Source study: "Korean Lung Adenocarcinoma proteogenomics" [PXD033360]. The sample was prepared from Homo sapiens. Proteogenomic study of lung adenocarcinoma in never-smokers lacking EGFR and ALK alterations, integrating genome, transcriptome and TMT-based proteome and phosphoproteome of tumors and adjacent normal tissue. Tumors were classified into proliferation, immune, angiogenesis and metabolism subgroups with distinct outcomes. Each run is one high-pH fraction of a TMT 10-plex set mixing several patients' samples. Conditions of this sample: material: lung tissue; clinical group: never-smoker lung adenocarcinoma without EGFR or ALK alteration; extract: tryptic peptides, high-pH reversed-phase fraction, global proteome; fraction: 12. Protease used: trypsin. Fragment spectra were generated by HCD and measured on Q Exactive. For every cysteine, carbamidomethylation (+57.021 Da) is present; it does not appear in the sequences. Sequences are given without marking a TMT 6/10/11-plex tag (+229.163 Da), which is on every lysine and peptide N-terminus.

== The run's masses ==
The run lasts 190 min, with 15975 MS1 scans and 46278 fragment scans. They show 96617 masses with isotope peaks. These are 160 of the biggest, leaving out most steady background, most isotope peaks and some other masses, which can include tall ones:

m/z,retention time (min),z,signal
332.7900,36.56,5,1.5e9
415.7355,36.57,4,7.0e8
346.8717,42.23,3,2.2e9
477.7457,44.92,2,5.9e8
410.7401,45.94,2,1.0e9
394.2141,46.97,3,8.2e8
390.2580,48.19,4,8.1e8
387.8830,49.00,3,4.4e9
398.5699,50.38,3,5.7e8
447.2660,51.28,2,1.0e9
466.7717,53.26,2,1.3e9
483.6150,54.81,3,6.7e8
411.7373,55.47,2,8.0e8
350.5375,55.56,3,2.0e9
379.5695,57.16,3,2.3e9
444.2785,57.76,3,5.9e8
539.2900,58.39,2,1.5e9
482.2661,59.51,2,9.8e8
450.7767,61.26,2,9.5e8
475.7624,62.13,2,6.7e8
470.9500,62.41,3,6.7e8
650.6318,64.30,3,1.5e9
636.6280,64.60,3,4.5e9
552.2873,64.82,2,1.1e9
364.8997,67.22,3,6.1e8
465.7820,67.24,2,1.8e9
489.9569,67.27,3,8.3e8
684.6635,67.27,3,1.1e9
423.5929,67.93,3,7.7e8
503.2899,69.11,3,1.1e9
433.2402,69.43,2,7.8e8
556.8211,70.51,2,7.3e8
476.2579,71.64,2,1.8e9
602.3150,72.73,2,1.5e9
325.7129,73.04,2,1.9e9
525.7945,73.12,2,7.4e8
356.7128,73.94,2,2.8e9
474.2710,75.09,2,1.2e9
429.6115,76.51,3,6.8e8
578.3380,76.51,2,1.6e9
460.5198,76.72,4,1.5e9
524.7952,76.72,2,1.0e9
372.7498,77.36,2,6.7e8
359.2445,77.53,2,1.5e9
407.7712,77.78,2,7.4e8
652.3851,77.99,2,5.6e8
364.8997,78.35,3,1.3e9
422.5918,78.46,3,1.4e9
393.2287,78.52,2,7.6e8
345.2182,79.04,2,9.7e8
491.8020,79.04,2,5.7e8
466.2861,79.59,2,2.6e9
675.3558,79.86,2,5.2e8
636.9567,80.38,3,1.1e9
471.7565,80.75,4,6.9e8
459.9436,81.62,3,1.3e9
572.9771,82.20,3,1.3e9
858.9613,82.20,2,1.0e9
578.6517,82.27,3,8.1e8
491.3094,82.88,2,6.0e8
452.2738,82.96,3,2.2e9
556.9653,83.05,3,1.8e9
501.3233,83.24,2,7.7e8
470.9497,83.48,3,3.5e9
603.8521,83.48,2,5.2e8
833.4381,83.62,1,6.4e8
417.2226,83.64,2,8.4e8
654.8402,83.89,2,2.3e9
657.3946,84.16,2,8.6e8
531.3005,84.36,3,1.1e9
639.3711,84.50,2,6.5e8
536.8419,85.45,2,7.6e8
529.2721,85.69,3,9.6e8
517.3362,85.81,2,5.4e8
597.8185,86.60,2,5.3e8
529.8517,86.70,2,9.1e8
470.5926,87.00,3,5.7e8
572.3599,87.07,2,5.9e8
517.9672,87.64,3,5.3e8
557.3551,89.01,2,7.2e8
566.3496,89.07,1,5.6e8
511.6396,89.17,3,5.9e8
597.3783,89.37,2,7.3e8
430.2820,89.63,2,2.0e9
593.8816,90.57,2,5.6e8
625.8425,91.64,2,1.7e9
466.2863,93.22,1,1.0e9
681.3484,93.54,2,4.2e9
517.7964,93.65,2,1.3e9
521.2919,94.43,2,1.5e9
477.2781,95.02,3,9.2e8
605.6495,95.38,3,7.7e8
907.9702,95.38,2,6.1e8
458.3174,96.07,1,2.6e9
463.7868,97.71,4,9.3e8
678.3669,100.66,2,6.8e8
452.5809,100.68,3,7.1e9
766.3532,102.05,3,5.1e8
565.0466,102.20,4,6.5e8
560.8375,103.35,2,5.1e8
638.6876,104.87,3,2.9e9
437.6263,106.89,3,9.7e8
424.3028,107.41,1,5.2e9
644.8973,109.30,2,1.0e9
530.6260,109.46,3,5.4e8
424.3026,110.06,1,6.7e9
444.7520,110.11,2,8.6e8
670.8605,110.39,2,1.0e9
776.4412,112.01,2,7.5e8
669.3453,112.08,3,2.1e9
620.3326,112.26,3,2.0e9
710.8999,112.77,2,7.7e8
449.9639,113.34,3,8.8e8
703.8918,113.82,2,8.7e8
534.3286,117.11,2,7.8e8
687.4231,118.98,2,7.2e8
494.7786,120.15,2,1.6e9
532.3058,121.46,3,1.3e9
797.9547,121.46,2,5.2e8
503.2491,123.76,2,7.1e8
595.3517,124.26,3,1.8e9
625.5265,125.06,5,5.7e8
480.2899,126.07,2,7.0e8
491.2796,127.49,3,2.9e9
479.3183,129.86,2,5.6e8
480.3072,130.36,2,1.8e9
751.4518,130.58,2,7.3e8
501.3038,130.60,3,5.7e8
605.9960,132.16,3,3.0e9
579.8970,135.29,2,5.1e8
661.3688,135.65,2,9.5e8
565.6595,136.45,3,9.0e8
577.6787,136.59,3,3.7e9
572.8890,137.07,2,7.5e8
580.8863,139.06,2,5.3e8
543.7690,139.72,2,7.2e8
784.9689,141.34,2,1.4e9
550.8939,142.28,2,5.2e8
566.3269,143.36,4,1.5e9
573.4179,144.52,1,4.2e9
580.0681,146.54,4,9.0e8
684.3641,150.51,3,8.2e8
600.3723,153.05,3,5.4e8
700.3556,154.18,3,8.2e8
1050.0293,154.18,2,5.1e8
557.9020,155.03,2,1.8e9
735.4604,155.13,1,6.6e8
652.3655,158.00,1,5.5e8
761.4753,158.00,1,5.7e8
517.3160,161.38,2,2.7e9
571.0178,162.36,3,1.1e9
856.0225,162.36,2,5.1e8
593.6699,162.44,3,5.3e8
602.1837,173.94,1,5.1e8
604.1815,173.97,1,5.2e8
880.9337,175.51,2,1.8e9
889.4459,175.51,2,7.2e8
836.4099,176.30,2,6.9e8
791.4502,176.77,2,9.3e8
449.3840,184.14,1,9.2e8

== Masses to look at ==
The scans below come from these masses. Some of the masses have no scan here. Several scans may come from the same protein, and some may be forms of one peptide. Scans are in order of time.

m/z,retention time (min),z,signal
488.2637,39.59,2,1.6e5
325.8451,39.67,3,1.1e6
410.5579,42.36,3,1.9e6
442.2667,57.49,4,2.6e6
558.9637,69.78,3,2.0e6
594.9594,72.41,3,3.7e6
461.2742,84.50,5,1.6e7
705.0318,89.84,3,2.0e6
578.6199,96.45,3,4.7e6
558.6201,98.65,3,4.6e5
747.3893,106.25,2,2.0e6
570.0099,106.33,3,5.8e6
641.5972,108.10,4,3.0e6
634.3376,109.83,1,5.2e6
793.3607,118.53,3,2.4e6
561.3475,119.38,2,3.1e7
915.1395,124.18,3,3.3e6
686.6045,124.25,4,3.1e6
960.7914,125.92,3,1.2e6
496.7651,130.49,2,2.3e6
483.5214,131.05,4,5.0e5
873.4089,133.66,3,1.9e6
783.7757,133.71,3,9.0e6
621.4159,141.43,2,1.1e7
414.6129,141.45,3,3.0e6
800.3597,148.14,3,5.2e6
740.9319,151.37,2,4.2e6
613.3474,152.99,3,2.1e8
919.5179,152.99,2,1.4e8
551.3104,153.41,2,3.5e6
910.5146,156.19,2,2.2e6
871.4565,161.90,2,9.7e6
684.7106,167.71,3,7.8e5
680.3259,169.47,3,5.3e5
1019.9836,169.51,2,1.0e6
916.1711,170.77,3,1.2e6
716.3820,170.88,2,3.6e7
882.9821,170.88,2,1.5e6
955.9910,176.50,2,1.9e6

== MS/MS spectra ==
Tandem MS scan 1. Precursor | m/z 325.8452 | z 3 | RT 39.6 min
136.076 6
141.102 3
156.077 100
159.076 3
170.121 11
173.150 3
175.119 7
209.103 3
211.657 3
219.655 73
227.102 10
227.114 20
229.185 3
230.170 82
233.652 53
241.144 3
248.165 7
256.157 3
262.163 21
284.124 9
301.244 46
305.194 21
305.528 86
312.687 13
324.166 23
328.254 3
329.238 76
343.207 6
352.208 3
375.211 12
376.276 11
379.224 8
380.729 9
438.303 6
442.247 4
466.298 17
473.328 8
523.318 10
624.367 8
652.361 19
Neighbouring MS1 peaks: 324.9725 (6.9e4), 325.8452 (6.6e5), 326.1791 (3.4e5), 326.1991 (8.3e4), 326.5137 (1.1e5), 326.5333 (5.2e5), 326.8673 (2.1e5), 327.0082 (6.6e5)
Putative peptide: VHGEPAH
Confidence: confident
Explained peaks: y1+ (156.077) | y2+ (227.114) | y3+ (324.166) | b1+ (329.238) | b2+ (466.298) | b2++ (233.652) | b3+ (523.318) | b3++ (262.163) | b4+ (652.361) | b5++ (375.211) | y2-H2O+ (209.103) | a1+ (301.244) | a2+ (438.303) | a4+ (624.367) | EP internal (227.102) | GEP internal (284.124) | intact tag (230.170)

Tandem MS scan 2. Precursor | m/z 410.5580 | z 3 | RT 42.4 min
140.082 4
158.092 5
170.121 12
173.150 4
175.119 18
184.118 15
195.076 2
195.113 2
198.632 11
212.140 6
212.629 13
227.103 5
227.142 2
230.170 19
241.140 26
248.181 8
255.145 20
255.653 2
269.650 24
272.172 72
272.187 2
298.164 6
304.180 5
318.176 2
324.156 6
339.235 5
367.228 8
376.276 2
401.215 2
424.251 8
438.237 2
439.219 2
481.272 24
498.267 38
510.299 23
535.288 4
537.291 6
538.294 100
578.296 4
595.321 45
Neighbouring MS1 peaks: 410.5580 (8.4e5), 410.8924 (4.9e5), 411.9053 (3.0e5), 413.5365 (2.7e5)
Putative peptide: HGGGPPPEPR
Confidence: confident
Explained peaks: y1+ (175.119) | y2+ (272.172) | y3+ (401.215) | y4+ (498.267) | y5+ (595.321) | y5++ (298.164) | b1+ (367.228) | b1++ (184.118) | b2+ (424.251) | b2++ (212.629) | b3+ (481.272) | b3++ (241.140) | b4+ (538.294) | b4++ (269.650) | b5++ (318.176) | y1-NH3+ (158.092) | y2-NH3+ (255.145) | y5-NH3+ (578.296) | a1+ (339.235) | a4+ (510.299) | PP internal (195.113) | PE internal (227.103) | PPE internal (324.156) | intact tag (230.170)

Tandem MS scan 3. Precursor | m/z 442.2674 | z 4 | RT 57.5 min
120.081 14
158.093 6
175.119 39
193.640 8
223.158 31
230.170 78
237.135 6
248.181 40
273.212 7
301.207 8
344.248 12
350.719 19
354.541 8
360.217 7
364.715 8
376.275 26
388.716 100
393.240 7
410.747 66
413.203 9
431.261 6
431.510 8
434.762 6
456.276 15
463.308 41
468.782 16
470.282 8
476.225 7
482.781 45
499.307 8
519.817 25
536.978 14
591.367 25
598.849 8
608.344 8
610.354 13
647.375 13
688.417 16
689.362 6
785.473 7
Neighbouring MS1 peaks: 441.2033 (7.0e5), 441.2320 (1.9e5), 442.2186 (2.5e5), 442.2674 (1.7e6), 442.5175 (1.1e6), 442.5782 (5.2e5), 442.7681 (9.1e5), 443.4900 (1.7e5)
Putative peptide: RSPGTPRPPGASK
Confidence: confident
Explained peaks: y1+ (376.275) | y2+ (463.308) | y4+ (591.367) | y5+ (688.417) | y6+ (785.473) | y6++ (393.240) | y8++ (519.817) | y10++ (598.849) | y11++ (647.375) | b1++ (193.640) | b5++ (364.715) | b8+++ (360.217) | b2-NH3+ (456.276) | b4-NH3+ (610.354) | b7-NH3++ (482.781) | b10-NH3++ (608.344) | intact tag (230.170)

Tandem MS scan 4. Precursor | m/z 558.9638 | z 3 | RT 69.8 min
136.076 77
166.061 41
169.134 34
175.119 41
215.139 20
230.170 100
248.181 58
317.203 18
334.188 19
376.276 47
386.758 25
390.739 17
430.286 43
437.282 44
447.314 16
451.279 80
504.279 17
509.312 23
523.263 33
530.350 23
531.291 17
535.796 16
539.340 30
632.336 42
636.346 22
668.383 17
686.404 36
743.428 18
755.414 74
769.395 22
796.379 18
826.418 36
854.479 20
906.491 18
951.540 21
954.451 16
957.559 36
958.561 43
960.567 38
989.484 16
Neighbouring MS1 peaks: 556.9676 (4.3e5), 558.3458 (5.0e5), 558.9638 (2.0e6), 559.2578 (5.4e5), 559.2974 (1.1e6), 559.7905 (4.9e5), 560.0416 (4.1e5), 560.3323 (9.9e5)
Putative peptide: SIQQYGHQEVTR
Confidence: confident
Explained peaks: y1+ (175.119) | y4+ (504.279) | y5+ (632.336) | y6+ (769.395) | y7+ (826.418) | y8+ (989.484) | b1+ (317.203) | b2+ (430.286) | b4+ (686.404) | b6+ (906.491) | a3+ (530.350) | Y immonium (136.076) | intact tag (230.170)

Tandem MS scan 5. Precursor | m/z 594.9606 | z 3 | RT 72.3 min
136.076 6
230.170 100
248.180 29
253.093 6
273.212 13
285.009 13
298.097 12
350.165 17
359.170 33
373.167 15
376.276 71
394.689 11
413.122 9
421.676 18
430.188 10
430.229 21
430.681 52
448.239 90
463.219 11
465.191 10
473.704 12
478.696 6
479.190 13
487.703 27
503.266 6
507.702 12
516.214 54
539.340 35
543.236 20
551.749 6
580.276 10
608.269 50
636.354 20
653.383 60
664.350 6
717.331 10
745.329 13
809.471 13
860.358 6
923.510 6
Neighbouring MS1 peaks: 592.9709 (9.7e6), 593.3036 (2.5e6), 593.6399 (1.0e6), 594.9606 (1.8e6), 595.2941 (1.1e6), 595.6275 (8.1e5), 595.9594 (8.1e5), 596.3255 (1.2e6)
Putative peptide: W[+31.9898]CHDNGVNYK
Confidence: fairly confident
Explained peaks: y1+ (376.276) | y2+ (539.340) | y3+ (653.383) | y5+ (809.471) | y6+ (923.510) | b1+ (448.239) | b2+ (608.269) | b3+ (745.329) | b3++ (373.167) | b4+ (860.358) | b4++ (430.681) | b5++ (487.703) | b6++ (516.214) | y3-NH3+ (636.354) | b4-H2O++ (421.676) | b5-H2O++ (478.696) | b5-NH3++ (479.190) | b6-NH3++ (507.702) | a2+ (580.276) | a3+ (717.331) | HD internal (253.093) | CH internal (298.097) | CHD internal (413.122) | Y immonium (136.076) | intact tag (230.170)

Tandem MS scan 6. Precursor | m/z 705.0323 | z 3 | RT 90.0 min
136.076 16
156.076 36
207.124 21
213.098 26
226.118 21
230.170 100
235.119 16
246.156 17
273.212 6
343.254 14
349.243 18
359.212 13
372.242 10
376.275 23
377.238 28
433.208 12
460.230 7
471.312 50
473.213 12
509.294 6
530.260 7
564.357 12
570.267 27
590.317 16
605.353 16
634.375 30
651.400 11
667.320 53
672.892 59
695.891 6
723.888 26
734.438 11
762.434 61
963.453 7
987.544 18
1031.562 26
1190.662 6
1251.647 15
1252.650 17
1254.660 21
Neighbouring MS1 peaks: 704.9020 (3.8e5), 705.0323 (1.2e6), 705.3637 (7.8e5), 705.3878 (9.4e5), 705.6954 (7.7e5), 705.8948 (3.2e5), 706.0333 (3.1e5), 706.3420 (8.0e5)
Putative peptide: AAVYQPQPHPQPPPYGH
Confidence: confident
Explained peaks: y1+ (156.076) | y2+ (213.098) | y4+ (473.213) | y5+ (570.267) | y6+ (667.320) | b2+ (372.242) | b3+ (471.312) | b4+ (634.375) | b5+ (762.434) | b7+ (987.544) | b11++ (723.888) | a1+ (273.212) | a5+ (734.438) | PH-CO internal (207.124) | QP internal (226.118) | PH internal (235.119) | PQPH internal (460.230) | Y immonium (136.076) | intact tag (230.170)

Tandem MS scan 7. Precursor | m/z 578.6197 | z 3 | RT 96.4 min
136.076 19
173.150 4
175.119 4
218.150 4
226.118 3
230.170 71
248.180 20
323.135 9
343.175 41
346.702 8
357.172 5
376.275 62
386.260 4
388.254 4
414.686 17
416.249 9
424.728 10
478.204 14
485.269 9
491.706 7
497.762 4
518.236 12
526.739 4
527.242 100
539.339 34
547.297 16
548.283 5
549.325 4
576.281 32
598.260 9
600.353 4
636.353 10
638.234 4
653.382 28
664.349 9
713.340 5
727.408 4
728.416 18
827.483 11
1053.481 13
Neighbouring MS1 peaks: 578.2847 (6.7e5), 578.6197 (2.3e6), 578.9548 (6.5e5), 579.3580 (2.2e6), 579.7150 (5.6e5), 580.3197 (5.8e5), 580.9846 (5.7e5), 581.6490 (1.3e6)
Compared with scan 5, the neutral mass is about 49.02 Da lighter. Recurring here: scan 5's y1+, y2+ and y3+. Moved by the same mass, divided by the ion's charge: scan 5's b6++ to 491.706.
Putative peptide: WCHDN[-17.0265]GVNYK
Confidence: leaning
Explained peaks: y1+ (376.275) | y2+ (539.339) | y3+ (653.382) | b1+ (416.249) | b2+ (576.281) | b3+ (713.340) | b3++ (357.172) | b4++ (414.686) | b6++ (491.706) | b8++ (598.260) | y3-NH3+ (636.353) | a1+ (388.254) | a2+ (548.283) | Y immonium (136.076) | intact tag (230.170)

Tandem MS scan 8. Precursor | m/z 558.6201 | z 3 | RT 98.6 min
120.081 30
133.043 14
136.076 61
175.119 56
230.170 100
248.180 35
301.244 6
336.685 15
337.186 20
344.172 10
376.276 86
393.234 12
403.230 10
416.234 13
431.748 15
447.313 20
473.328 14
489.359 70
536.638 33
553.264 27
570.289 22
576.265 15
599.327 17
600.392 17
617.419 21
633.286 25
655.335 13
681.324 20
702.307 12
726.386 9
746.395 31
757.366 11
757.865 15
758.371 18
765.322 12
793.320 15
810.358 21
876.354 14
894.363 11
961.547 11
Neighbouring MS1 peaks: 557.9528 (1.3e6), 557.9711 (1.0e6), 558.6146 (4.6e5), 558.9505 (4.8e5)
Putative peptide: ADCGCTYQLK
Confidence: confident
Explained peaks: y1+ (376.276) | y2+ (489.359) | y3+ (617.419) | b2+ (416.234) | b3+ (576.265) | b4+ (633.286) | b5+ (793.320) | b6+ (894.363) | y3-NH3+ (600.392) | b6-H2O+ (876.354) | a5+ (765.322) | C(cam) immonium (133.043) | Y immonium (136.076) | intact tag (230.170)

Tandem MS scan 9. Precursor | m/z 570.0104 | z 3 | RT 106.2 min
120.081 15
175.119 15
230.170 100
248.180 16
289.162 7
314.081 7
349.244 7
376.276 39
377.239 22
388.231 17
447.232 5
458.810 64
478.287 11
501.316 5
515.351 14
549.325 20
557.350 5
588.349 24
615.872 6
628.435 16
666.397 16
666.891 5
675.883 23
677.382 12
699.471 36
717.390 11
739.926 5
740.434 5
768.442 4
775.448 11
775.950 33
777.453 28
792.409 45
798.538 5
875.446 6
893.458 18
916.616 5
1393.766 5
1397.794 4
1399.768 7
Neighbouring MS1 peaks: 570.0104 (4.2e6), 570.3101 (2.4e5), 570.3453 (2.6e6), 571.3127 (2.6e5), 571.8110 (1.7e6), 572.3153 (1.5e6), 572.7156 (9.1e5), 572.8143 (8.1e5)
Putative peptide: FTAQDTVAIRK
Confidence: confident
Explained peaks: y1+ (376.276) | y6+ (916.616) | y6++ (458.810) | y9++ (615.872) | y10++ (666.397) | b1+ (377.239) | b2+ (478.287) | b3+ (549.325) | b4+ (677.382) | b5+ (792.409) | b6+ (893.458) | y2-NH3+ (515.351) | y3-NH3+ (628.435) | y4-NH3+ (699.471) | y5-NH3+ (798.538) | b6-H2O+ (875.446) | a1+ (349.244) | F immonium (120.081) | intact tag (230.170)

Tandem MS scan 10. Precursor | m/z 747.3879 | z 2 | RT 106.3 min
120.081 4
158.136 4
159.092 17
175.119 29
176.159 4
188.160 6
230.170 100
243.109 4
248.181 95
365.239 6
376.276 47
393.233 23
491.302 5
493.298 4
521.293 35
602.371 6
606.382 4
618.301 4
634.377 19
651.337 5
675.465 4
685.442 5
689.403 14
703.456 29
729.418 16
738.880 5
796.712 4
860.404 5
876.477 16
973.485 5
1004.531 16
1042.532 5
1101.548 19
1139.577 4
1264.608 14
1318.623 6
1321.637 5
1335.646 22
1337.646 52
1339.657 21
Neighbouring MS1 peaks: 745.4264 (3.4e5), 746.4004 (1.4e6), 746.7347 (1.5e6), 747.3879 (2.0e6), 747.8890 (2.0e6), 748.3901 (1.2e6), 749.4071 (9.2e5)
Putative peptide: YQINQQWER
Confidence: confident
Explained peaks: y1+ (175.119) | y4+ (618.301) | y6+ (860.404) | y7+ (973.485) | y8+ (1101.548) | b1+ (393.233) | b2+ (521.293) | b3+ (634.377) | b5+ (876.477) | b6+ (1004.531) | a1+ (365.239) | a2+ (493.298) | a3+ (606.382) | precursor-NH3++ (738.880) | W immonium (159.092) | intact tag (230.170)

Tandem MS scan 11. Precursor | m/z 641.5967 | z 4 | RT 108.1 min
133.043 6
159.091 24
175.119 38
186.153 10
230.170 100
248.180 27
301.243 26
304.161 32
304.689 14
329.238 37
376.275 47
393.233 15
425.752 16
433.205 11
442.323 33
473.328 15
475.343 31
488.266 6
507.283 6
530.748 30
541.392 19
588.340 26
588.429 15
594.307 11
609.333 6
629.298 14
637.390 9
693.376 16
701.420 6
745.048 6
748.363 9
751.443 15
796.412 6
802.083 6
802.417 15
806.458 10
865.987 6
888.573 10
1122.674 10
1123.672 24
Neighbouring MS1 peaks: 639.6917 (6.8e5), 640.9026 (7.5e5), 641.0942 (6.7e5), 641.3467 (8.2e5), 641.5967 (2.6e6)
Putative peptide: VIVCNTKLDNNWGREER isolated at M+2
Confidence: confident
Explained peaks: y1+ (175.119) | y2+ (304.161) | y3+ (433.205) | y8++ (530.748) | y16+++ (745.048) | b1+ (329.238) | b2+ (442.323) | b3+ (541.392) | b4+ (701.420) | b7++ (637.390) | b9++ (751.443) | y5-NH3+ (629.298) | a1+ (301.243) | C(cam) immonium (133.043) | W immonium (159.091) | intact tag (230.170)

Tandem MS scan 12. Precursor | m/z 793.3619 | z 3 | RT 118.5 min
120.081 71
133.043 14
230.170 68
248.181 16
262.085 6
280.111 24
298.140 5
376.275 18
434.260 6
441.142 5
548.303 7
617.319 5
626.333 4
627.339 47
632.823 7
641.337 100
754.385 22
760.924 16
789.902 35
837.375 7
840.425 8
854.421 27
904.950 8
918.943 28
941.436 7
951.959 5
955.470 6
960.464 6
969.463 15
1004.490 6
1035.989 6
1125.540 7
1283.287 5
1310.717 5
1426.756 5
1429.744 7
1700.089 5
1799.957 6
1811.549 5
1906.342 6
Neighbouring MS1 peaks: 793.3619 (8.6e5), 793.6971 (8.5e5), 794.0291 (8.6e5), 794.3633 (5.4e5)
Putative peptide: GFNCESKPEAEETCFD
Confidence: confident
Explained peaks: y3+ (441.142) | b2+ (434.260) | b3+ (548.303) | b5+ (837.375) | b7++ (641.337) | b9++ (754.385) | b10++ (789.902) | b11++ (854.421) | b12++ (918.943) | b13++ (969.463) | b7-NH3++ (632.823) | b13-H2O++ (960.464) | TC internal (262.085) | PEA internal (298.140) | F immonium (120.081) | C(cam) immonium (133.043) | intact tag (230.170)

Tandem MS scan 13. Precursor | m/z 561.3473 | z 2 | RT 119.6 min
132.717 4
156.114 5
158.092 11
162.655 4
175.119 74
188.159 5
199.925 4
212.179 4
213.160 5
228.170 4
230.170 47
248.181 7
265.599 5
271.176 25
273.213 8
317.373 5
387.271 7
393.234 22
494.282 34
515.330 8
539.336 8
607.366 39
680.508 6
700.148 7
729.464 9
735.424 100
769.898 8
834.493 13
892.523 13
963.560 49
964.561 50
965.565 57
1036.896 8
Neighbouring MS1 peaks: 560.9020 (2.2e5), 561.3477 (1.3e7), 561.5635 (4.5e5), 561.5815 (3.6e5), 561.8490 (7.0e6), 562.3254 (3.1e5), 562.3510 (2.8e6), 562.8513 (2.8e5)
Putative peptide: YTIQVLR
Confidence: confident
Explained peaks: y1+ (175.119) | y3+ (387.271) | y4+ (515.330) | y6+ (729.464) | b1+ (393.234) | b2+ (494.282) | b3+ (607.366) | b4+ (735.424) | b5+ (834.493) | y1-NH3+ (158.092) | y2-NH3+ (271.176) | VL internal (213.160) | intact tag (230.170)

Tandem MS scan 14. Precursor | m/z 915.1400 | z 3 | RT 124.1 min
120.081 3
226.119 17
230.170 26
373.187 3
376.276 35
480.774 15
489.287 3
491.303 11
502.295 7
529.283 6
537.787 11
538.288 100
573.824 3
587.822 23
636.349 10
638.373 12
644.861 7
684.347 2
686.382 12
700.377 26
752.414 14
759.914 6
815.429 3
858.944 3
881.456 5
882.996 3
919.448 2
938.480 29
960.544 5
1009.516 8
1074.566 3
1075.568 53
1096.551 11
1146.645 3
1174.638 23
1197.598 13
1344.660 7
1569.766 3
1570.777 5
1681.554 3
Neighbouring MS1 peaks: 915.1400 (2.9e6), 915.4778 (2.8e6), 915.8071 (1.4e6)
Putative peptide: EKEDDVPQFTSAGENFDK
Confidence: confident
Explained peaks: y1+ (376.276) | y2+ (491.303) | y3+ (638.373) | y4+ (752.414) | y5+ (881.456) | y6+ (938.480) | y7+ (1009.516) | y8+ (1096.551) | y9+ (1197.598) | y10+ (1344.660) | y12+ (1569.766) | b4+ (960.544) | b4++ (480.774) | b5+ (1075.568) | b5++ (538.288) | b6+ (1174.638) | b6++ (587.822) | b7++ (636.349) | b8++ (700.377) | b5-H2O++ (529.283) | b10-H2O++ (815.429) | b11-H2O++ (858.944) | a6+ (1146.645) | PQ internal (226.119) | PQF internal (373.187) | F immonium (120.081) | intact tag (230.170) | y12+ M+1 (1570.777)

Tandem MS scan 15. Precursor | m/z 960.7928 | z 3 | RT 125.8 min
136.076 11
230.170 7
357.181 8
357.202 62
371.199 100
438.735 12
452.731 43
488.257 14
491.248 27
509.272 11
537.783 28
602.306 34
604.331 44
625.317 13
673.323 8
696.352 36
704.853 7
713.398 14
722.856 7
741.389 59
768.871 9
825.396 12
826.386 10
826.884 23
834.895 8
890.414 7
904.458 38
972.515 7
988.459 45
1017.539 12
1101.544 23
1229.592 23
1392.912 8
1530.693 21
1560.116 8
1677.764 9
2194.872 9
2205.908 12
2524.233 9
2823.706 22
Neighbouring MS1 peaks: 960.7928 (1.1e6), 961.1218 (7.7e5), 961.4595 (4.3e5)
Putative peptide: TCLHYLGEFGEDQIYEAHQQGR
Confidence: confident
Explained peaks: y4+ (488.257) | y5+ (625.317) | y6+ (696.352) | y7+ (825.396) | y8+ (988.459) | y9+ (1101.544) | y10+ (1229.592) | y13+ (1530.693) | y14+ (1677.764) | b2+ (491.248) | b3+ (604.331) | b4+ (741.389) | b4++ (371.199) | b5+ (904.458) | b5++ (452.731) | b6+ (1017.539) | b6++ (509.272) | b7++ (537.783) | b8++ (602.306) | b11++ (768.871) | b12++ (826.386) | b13++ (890.414) | a4+ (713.398) | Y immonium (136.076) | intact tag (230.170)

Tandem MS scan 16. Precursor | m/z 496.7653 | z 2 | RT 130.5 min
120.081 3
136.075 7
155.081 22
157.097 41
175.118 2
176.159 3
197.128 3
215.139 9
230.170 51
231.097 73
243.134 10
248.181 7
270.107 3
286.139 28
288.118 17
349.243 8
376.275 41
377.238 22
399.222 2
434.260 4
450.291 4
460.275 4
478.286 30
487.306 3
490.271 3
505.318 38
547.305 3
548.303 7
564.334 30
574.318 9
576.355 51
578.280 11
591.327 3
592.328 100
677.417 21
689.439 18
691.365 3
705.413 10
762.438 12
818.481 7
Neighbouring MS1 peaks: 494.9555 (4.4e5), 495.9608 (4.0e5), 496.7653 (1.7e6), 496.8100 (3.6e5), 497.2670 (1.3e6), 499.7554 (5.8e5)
Putative peptide: FTNIGPD
Confidence: fairly confident
Explained peaks: y2+ (231.097) | y3+ (288.118) | b1+ (377.238) | b2+ (478.286) | b3+ (592.328) | b4+ (705.413) | b5+ (762.438) | y3-H2O+ (270.107) | b2-H2O+ (460.275) | b3-H2O+ (574.318) | a1+ (349.243) | a2+ (450.291) | a3+ (564.334) | a4+ (677.417) | GP internal (155.081) | F immonium (120.081) | intact tag (230.170)

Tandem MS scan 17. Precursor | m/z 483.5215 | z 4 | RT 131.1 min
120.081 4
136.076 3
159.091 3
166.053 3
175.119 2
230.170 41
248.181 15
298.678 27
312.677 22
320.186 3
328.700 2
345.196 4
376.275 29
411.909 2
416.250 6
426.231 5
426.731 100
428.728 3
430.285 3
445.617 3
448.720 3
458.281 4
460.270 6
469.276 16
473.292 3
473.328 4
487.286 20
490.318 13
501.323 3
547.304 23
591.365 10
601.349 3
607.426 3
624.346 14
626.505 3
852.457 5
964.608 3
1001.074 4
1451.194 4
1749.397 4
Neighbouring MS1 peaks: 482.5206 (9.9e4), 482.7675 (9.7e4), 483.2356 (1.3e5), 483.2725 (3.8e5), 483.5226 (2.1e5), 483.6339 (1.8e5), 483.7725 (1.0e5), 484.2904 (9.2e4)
Putative peptide: WAHLDIAGVM[+15.9949]TNK isolated at M+1
Confidence: confident
Explained peaks: y1+ (376.275) | y2+ (490.318) | y3+ (591.365) | b1+ (416.250) | b2+ (487.286) | b3+ (624.346) | b3++ (312.677) | b5+ (852.457) | b5++ (426.731) | b8++ (547.304) | y2-NH3+ (473.292) | b2-H2O+ (469.276) | W immonium (159.091) | intact tag (230.170)

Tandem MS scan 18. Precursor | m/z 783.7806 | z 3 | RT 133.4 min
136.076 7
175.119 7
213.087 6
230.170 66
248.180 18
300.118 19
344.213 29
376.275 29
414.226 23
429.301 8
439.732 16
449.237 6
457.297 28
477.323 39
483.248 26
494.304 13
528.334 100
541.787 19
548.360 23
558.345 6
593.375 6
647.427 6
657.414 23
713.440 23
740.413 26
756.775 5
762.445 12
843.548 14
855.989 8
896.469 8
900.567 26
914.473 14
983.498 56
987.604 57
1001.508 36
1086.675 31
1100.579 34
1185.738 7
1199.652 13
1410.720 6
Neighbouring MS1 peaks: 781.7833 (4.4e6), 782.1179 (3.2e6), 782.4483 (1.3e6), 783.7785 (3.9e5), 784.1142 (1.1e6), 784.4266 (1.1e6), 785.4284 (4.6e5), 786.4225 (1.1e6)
Putative peptide: NLAPDSSSVVVSGLM[+15.9949]VATK
Confidence: fairly confident
Explained peaks: y1+ (376.275) | y2+ (477.323) | y3+ (548.360) | y4+ (647.427) | b1+ (344.213) | b2+ (457.297) | b3+ (528.334) | b5+ (740.413) | b7+ (914.473) | b8+ (1001.508) | b9+ (1100.579) | b10+ (1199.652) | y6-CH4SO+ (843.548) | y7-CH4SO+ (900.567) | y8-CH4SO+ (987.604) | y9-CH4SO+ (1086.675) | y10-CH4SO+ (1185.738) | b7-H2O+ (896.469) | b8-H2O+ (983.498) | a2+ (429.301) | precursor-CH4SO+++ (762.445) | PD internal (213.087) | PDS internal (300.118) | intact tag (230.170)

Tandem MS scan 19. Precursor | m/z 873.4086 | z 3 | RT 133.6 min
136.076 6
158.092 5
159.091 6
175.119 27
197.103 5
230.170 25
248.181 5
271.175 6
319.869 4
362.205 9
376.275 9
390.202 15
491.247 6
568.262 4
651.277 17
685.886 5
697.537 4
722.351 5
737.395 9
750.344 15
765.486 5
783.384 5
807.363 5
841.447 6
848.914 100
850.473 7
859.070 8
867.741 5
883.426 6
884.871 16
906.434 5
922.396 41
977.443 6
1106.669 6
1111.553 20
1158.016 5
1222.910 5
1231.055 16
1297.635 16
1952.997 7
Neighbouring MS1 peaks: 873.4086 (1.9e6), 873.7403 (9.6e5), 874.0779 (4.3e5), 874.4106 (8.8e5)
Putative peptide: CTCVGN[+0.9840]GRGEWTCIAYSQLR
Confidence: confident
Explained peaks: y1+ (175.119) | y6+ (737.395) | y7+ (850.473) | y9+ (1111.553) | y10+ (1297.635) | y14++ (848.914) | y15++ (906.434) | b1+ (390.202) | b2+ (491.247) | b3+ (651.277) | b4+ (750.344) | b5+ (807.363) | b6+ (922.396) | b8++ (568.262) | b13++ (884.871) | y1-NH3+ (158.092) | y2-NH3+ (271.175) | a1+ (362.205) | a4+ (722.351) | precursor-NH3+++ (867.741) | Y immonium (136.076) | W immonium (159.091) | intact tag (230.170)

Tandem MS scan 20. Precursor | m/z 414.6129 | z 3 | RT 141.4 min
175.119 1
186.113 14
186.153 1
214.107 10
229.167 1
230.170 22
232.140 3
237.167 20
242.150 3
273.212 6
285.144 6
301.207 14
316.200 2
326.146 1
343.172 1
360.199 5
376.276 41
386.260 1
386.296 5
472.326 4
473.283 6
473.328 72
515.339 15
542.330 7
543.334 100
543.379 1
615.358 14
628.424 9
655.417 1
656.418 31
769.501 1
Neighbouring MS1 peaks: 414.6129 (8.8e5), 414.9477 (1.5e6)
Putative peptide: ALELLPK
Confidence: fairly confident
Explained peaks: y1+ (376.276) | y2+ (473.328) | y2++ (237.167) | b1+ (301.207) | b3+ (543.334) | b4+ (656.418) | b5+ (769.501) | a1+ (273.212) | a2+ (386.296) | a3+ (515.339) | a4+ (628.424) | intact tag (230.170)

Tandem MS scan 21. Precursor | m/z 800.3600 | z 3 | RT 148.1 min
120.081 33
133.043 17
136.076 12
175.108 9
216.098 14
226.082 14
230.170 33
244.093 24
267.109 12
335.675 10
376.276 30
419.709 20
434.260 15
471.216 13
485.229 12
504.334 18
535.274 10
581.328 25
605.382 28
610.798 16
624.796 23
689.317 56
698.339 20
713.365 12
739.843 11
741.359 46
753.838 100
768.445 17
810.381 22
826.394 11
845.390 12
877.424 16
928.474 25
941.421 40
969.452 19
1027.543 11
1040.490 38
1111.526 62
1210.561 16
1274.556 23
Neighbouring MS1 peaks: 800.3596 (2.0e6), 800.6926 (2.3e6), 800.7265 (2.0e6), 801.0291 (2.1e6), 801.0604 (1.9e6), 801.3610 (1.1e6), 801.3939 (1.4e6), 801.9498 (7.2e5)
Putative peptide: FGFCPMAAHEEICTTNEGV
Confidence: confident
Explained peaks: y2+ (175.108) | b2+ (434.260) | b3+ (581.328) | b4+ (741.359) | b6+ (969.452) | b7+ (1040.490) | b8+ (1111.526) | b9++ (624.796) | b10++ (689.317) | b11++ (753.838) | b12++ (810.381) | a4+ (713.365) | TN internal (216.098) | NE-H2O internal (226.082) | NE internal (244.093) | HE internal (267.109) | F immonium (120.081) | C(cam) immonium (133.043) | intact tag (230.170)

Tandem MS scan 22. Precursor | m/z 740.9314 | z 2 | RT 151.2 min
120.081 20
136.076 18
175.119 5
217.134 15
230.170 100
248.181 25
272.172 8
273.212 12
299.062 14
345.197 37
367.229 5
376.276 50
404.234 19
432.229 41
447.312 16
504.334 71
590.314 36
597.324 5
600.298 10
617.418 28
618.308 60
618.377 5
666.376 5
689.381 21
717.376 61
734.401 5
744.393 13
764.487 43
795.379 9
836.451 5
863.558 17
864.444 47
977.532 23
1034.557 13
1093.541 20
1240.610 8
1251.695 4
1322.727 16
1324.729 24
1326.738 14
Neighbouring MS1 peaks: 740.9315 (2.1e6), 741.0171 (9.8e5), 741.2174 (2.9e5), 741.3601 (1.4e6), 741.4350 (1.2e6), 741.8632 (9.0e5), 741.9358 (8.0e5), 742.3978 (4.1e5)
Putative peptide: DSWVFIGAK
Confidence: confident
Explained peaks: y1+ (376.276) | y2+ (447.312) | y3+ (504.334) | y4+ (617.418) | y5+ (764.487) | y6+ (863.558) | b1+ (345.197) | b2+ (432.229) | b3+ (618.308) | b4+ (717.376) | b5+ (864.444) | b6+ (977.532) | b7+ (1034.557) | b3-H2O+ (600.298) | a2+ (404.234) | a3+ (590.314) | a4+ (689.381) | a5+ (836.451) | F immonium (120.081) | intact tag (230.170)

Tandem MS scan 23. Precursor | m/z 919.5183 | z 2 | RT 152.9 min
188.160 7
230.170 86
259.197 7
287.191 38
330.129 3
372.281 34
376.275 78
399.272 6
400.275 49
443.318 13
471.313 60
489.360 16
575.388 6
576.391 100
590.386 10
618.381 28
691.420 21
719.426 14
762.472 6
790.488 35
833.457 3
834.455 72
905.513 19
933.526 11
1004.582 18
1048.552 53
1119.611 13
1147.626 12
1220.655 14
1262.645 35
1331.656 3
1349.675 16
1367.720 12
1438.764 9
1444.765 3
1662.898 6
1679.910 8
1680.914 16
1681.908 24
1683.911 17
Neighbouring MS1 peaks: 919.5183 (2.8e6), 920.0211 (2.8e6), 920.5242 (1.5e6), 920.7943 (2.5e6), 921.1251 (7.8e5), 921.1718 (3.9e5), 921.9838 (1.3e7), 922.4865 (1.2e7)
Putative peptide: GLAFTDVDVDSIK
Confidence: confident
Explained peaks: y1+ (376.275) | y2+ (489.360) | y3+ (576.391) | y4+ (691.420) | y5+ (790.488) | y6+ (905.513) | y7+ (1004.582) | y8+ (1119.611) | y9+ (1220.655) | y10+ (1367.720) | y11+ (1438.764) | b1+ (287.191) | b2+ (400.275) | b3+ (471.313) | b4+ (618.381) | b5+ (719.426) | b6+ (834.455) | b7+ (933.526) | b8+ (1048.552) | b9+ (1147.626) | b10+ (1262.645) | b11+ (1349.675) | b11-H2O+ (1331.656) | a1+ (259.197) | a2+ (372.281) | a3+ (443.318) | a4+ (590.386) | DVD internal (330.129) | intact tag (230.170)

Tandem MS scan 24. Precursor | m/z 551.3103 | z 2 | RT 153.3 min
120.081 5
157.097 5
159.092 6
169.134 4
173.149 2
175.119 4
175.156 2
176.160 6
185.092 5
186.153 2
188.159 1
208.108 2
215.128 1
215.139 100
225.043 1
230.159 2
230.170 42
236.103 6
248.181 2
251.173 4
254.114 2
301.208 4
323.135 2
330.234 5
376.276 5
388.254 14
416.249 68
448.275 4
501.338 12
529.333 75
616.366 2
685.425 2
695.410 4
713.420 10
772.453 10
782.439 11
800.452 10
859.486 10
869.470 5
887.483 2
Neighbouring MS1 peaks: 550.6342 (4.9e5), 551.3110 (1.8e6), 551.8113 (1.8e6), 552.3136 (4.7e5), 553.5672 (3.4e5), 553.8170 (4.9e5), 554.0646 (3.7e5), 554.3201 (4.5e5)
Putative peptide: WLPSSSPV
Confidence: confident
Explained peaks: y2+ (215.139) | b1+ (416.249) | b2+ (529.333) | b4+ (713.420) | b5+ (800.452) | b6+ (887.483) | b4-H2O+ (695.410) | b5-H2O+ (782.439) | b6-H2O+ (869.470) | a1+ (388.254) | a2+ (501.338) | a4+ (685.425) | a5+ (772.453) | a6+ (859.486) | PS-CO internal (157.097) | PS internal (185.092) | W immonium (159.092) | intact tag (230.170)

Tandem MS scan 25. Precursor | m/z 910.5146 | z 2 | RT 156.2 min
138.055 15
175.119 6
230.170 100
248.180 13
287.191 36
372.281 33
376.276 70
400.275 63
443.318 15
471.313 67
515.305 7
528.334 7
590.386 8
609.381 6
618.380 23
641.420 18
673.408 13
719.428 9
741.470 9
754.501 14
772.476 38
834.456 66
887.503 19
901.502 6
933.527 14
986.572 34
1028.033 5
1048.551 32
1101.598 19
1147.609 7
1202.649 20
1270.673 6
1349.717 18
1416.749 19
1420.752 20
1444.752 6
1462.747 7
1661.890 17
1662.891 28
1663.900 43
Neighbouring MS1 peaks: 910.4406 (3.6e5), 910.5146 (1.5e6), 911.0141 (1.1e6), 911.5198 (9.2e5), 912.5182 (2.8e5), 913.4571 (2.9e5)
Relative to scan 23, the neutral mass is about 18.01 Da lighter. The peaks in common include scan 23's b3+, b4+, b5+, b6+, b7+, b8+, b9+ and y1+. Moved by the same mass: scan 23's y4+ to 673.408, y5+ to 772.476, y6+ to 887.503, y7+ to 986.572, y8+ to 1101.598.
Putative peptide: GLAFTDVDVD[-18.0106]SIK
Confidence: tentative
Not ruled out: GLAFTDVDVDS[-18.0106]IK [doubtful]
Explained peaks under the best match: y1+ (376.276) | y4+ (673.408) | y5+ (772.476) | y6+ (887.503) | y7+ (986.572) | y8+ (1101.598) | y9+ (1202.649) | y10+ (1349.717) | y11+ (1420.752) | b1+ (287.191) | b2+ (400.275) | b3+ (471.313) | b4+ (618.380) | b5+ (719.428) | b6+ (834.456) | b7+ (933.527) | b8+ (1048.551) | b9+ (1147.609) | b12+ (1444.752) | a2+ (372.281) | a3+ (443.318) | a4+ (590.386) | a12+ (1416.749) | precursor-H2O++ (901.502) | intact tag (230.170)

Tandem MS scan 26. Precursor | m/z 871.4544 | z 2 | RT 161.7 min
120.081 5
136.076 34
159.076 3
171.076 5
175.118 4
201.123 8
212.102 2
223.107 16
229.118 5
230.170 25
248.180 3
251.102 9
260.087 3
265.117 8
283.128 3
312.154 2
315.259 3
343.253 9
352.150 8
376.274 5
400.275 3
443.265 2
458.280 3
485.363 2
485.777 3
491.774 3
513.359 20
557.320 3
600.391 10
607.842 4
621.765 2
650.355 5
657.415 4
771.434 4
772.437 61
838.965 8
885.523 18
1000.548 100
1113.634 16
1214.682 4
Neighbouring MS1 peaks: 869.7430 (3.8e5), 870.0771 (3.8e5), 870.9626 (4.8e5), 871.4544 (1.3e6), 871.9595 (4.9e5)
Putative peptide: LGISGDIDLTSASYT
Confidence: confident
Explained peaks: y2+ (283.128) | b1+ (343.253) | b2+ (400.275) | b3+ (513.359) | b4+ (600.391) | b5+ (657.415) | b6+ (772.437) | b7+ (885.523) | b8+ (1000.548) | b9+ (1113.634) | b10+ (1214.682) | y2-H2O+ (265.117) | y3-H2O+ (352.150) | a1+ (315.259) | a3+ (485.363) | SA internal (159.076) | IS internal (201.123) | SY-CO internal (223.107) | DI internal (229.118) | SY internal (251.102) | SGD internal (260.087) | Y immonium (136.076) | intact tag (230.170)

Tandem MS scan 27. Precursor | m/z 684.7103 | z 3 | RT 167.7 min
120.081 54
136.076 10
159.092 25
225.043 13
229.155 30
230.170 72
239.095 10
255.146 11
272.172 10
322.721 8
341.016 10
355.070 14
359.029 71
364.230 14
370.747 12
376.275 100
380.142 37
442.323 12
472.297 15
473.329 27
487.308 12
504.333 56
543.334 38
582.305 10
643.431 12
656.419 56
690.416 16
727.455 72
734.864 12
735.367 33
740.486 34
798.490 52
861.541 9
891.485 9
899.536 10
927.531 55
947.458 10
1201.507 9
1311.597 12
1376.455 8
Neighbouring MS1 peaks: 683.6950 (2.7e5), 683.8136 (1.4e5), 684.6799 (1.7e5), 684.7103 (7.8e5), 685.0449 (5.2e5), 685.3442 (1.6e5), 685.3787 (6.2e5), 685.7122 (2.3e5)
Putative peptide: LEALAAEFSSNWQK
Confidence: confident
Explained peaks: y1+ (376.275) | y2+ (504.333) | y3+ (690.416) | y5+ (891.485) | b2+ (472.297) | b3+ (543.334) | b4+ (656.419) | b5+ (727.455) | b6+ (798.490) | b7+ (927.531) | y2-NH3+ (487.308) | a7+ (899.536) | F immonium (120.081) | W immonium (159.092) | intact tag (230.170)

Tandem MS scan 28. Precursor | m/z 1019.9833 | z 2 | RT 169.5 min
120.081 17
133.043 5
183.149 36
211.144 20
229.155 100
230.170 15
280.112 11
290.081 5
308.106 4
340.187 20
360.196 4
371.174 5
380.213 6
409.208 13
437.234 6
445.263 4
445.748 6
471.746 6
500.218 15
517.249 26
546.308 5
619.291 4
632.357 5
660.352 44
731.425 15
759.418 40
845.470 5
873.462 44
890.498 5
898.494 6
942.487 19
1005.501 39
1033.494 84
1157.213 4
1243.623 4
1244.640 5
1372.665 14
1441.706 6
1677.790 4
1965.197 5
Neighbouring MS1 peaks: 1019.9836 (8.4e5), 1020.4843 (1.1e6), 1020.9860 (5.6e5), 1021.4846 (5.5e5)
Putative peptide: TNTNVNCPIECFMPL
Confidence: confident
Explained peaks: y2+ (229.155) | y3+ (360.196) | b2+ (445.263) | b3+ (546.308) | b4+ (660.352) | b5+ (759.418) | b6+ (873.462) | b7+ (1033.494) | b9+ (1243.623) | b10+ (1372.665) | y2-H2O+ (211.144) | a4+ (632.357) | a5+ (731.425) | a6+ (845.470) | a7+ (1005.501) | CF-CO internal (280.112) | EC internal (290.081) | CF internal (308.106) | PIE internal (340.187) | CPI internal (371.174) | CPIE internal (500.218) | F immonium (120.081) | C(cam) immonium (133.043) | intact tag (230.170)

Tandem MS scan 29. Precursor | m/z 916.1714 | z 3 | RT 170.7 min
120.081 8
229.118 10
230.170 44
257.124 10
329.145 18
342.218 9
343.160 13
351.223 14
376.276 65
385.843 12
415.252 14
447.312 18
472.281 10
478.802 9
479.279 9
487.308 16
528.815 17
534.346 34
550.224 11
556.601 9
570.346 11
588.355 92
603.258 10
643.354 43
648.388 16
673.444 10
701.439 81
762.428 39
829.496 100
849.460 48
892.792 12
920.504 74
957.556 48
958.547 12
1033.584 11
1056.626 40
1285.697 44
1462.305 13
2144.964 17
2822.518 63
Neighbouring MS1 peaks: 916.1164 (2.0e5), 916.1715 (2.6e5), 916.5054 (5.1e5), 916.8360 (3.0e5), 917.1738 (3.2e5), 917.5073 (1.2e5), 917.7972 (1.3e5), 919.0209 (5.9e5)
Putative peptide: GSLTIQQVNDLLDSIASNNSAK
Confidence: confident
Explained peaks: y1+ (376.276) | y2+ (447.312) | y3+ (534.346) | y4+ (648.388) | y5+ (762.428) | y6+ (849.460) | y7+ (920.504) | y8+ (1033.584) | b3+ (487.308) | b4+ (588.355) | b5+ (701.439) | b6+ (829.496) | b7+ (957.556) | b8+ (1056.626) | b10+ (1285.697) | b4-H2O+ (570.346) | a5+ (673.444) | DL internal (229.118) | QQ internal (257.124) | VND internal (329.145) | NDL internal (343.160) | SLTI internal (415.252) | intact tag (230.170)

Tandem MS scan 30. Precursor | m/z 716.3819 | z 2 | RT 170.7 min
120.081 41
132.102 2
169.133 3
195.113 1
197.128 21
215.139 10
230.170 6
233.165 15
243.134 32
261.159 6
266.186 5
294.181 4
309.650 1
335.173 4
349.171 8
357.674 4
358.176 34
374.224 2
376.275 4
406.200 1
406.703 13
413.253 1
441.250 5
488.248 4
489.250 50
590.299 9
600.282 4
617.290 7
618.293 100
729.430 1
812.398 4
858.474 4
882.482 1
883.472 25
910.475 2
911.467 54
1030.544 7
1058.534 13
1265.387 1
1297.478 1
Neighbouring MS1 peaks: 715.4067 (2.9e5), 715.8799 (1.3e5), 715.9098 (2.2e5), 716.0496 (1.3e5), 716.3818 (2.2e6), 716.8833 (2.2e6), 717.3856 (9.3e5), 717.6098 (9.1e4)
Putative peptide: GSDEPPVFLEI
Confidence: confident
Explained peaks: y1+ (132.102) | b2+ (374.224) | b3+ (489.250) | b4+ (618.293) | b6+ (812.398) | b7+ (911.467) | b8+ (1058.534) | y2-H2O+ (243.134) | b4-H2O+ (600.282) | a4+ (590.299) | a7+ (883.472) | a8+ (1030.544) | PV-CO internal (169.133) | PP internal (195.113) | PV internal (197.128) | FL-CO internal (233.165) | FL internal (261.159) | PPV internal (294.181) | PPVF internal (441.250) | F immonium (120.081) | intact tag (230.170)

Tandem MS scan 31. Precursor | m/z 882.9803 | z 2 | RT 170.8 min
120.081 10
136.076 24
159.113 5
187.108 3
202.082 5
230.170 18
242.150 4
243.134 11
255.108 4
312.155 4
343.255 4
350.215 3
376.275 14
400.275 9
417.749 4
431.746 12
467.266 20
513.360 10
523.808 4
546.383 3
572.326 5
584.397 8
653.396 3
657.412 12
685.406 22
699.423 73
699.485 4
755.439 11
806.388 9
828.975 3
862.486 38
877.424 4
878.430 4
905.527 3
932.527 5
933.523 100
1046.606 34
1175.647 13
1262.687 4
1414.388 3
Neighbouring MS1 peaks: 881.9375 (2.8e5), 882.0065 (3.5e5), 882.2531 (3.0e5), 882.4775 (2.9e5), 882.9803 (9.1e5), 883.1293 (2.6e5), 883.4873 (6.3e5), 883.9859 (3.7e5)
Putative peptide: IGLADYALESGGASVI
Confidence: confident
Explained peaks: b1+ (343.255) | b2+ (400.275) | b3+ (513.360) | b4+ (584.397) | b5+ (699.423) | b6+ (862.486) | b7+ (933.523) | b8+ (1046.606) | b9+ (1175.647) | b10+ (1262.687) | a7+ (905.527) | SV-CO internal (159.113) | SV internal (187.108) | SGG internal (202.082) | GLA internal (242.150) | LE internal (243.134) | Y immonium (136.076) | intact tag (230.170)

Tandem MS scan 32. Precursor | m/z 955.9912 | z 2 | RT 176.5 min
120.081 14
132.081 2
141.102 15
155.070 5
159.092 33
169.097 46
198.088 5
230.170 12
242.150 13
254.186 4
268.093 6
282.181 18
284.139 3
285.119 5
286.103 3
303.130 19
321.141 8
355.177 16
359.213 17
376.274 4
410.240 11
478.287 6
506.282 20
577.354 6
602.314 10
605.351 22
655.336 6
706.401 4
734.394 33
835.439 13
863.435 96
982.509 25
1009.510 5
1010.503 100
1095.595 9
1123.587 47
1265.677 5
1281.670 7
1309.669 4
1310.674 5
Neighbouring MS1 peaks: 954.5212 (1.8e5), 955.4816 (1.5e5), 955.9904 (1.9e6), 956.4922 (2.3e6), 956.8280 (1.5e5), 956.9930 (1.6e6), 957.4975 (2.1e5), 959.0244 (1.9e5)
Putative peptide: EFVEEFIWPAIQSS
Confidence: confident
Explained peaks: y3+ (321.141) | y6+ (602.314) | b1+ (359.213) | b2+ (506.282) | b3+ (605.351) | b4+ (734.394) | b5+ (863.435) | b6+ (1010.503) | b7+ (1123.587) | b8+ (1309.669) | y3-H2O+ (303.130) | a2+ (478.287) | a3+ (577.354) | a4+ (706.401) | a5+ (835.439) | a6+ (982.509) | a7+ (1095.595) | a8+ (1281.670) | PA-CO internal (141.102) | PA internal (169.097) | IQ internal (242.150) | PAI internal (282.181) | WP internal (284.139) | WPA internal (355.177) | PAIQ internal (410.240) | F immonium (120.081) | W immonium (159.092) | intact tag (230.170) | b8+ M+1 (1310.674)

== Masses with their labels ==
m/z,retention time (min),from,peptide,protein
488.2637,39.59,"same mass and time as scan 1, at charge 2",VHGEPAH,SUN2
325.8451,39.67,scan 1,VHGEPAH,SUN2
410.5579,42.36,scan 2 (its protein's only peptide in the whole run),HGGGPPPEPR,CDC42EP5 (rests on one peptide)
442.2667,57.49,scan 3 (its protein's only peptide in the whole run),RSPGTPRPPGASK,CCDC9 (rests on one peptide)
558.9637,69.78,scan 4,SIQQYGHQEVTR,FN1
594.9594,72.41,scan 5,W[+31.9898]CHDNGVNYK,FN1
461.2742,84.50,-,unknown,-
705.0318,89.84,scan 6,AAVYQPQPHPQPPPYGH,FN1
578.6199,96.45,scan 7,WCHDN[-17.0265]GVNYK (uncertain),"FN1, if the peptide is right"
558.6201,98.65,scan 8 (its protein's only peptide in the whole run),ADCGCTYQLK,FBXO6 (rests on one peptide)
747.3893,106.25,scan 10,YQINQQWER,FN1
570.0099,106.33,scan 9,FTAQDTVAIRK,GIMAP5
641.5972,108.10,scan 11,VIVCNTKLDNNWGREER isolated at M+2,LGALS3
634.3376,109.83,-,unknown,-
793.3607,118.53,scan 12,GFNCESKPEAEETCFD,FN1
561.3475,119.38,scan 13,YTIQVLR,FN1
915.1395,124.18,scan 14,EKEDDVPQFTSAGENFDK,LAP3
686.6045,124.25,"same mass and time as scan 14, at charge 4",EKEDDVPQFTSAGENFDK,LAP3
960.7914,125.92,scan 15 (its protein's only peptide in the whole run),TCLHYLGEFGEDQIYEAHQQGR,MZB1 (rests on one peptide)
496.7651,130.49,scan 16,FTNIGPD,FN1
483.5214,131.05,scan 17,WAHLDIAGVM[+15.9949]TNK isolated at M+1,LAP3
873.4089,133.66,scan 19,CTCVGN[+0.9840]GRGEWTCIAYSQLR,FN1
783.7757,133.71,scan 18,NLAPDSSSVVVSGLM[+15.9949]VATK,FN1
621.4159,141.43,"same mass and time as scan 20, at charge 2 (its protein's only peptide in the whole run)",ALELLPK,IKBKB (rests on one peptide)
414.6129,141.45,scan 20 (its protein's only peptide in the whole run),ALELLPK,IKBKB (rests on one peptide)
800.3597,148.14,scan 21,FGFCPMAAHEEICTTNEGV,FN1
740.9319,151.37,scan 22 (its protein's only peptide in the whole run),DSWVFIGAK,FAM3D (rests on one peptide)
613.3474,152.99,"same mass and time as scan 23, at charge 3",GLAFTDVDVDSIK,FN1
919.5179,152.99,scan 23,GLAFTDVDVDSIK,FN1
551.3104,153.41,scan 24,WLPSSSPV,FN1
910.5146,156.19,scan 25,GLAFTDVDVD[-18.0106]SIK (site uncertain),FN1
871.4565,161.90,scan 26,LGISGDIDLTSASYT,LGALS3
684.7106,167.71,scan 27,LEALAAEFSSNWQK,SUN2
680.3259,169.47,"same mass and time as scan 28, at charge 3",TNTNVNCPIECFMPL,FN1
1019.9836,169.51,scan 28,TNTNVNCPIECFMPL,FN1
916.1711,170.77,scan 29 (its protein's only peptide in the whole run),GSLTIQQVNDLLDSIASNNSAK,LIG4 (rests on one peptide)
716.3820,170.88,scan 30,GSDEPPVFLEI,LAP3
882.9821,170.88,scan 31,IGLADYALESGGASVI,SUN2
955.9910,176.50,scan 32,EFVEEFIWPAIQSS,ASS1

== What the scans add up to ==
- Scans 1, 27 and 31: 3 peptides of SUN domain-containing protein 2 (SUN2, Q9UH99). These scans cover residues 287-300, 544-559 and 711-717 of its 717 residues.
- Scans 4, 5, 6, 10, 12, 13, 16, 18, 19, 21, 23, 24, 25 and 28: 13 peptides of Fibronectin (FN1, P02751). These scans cover residues 59-67, 84-99, 291-307, 458-476, 496-515, 683-694, 1151-1157, 1366-1372, 1653-1660, 1728-1740, 1860-1878, 2341-2350 and 2452-2466 of its 2477 residues. Scan 7 may belong here too.
- Scans 11 and 26: 2 peptides of Galectin-3 (LGALS3, P17931). These scans cover residues 170-186 and 234-248 of its 250 residues.
- Scans 14, 17 and 30: 3 peptides of Cytosol aminopeptidase (LAP3, P28838). These scans cover residues 44-61, 254-264 and 477-489 of its 519 residues.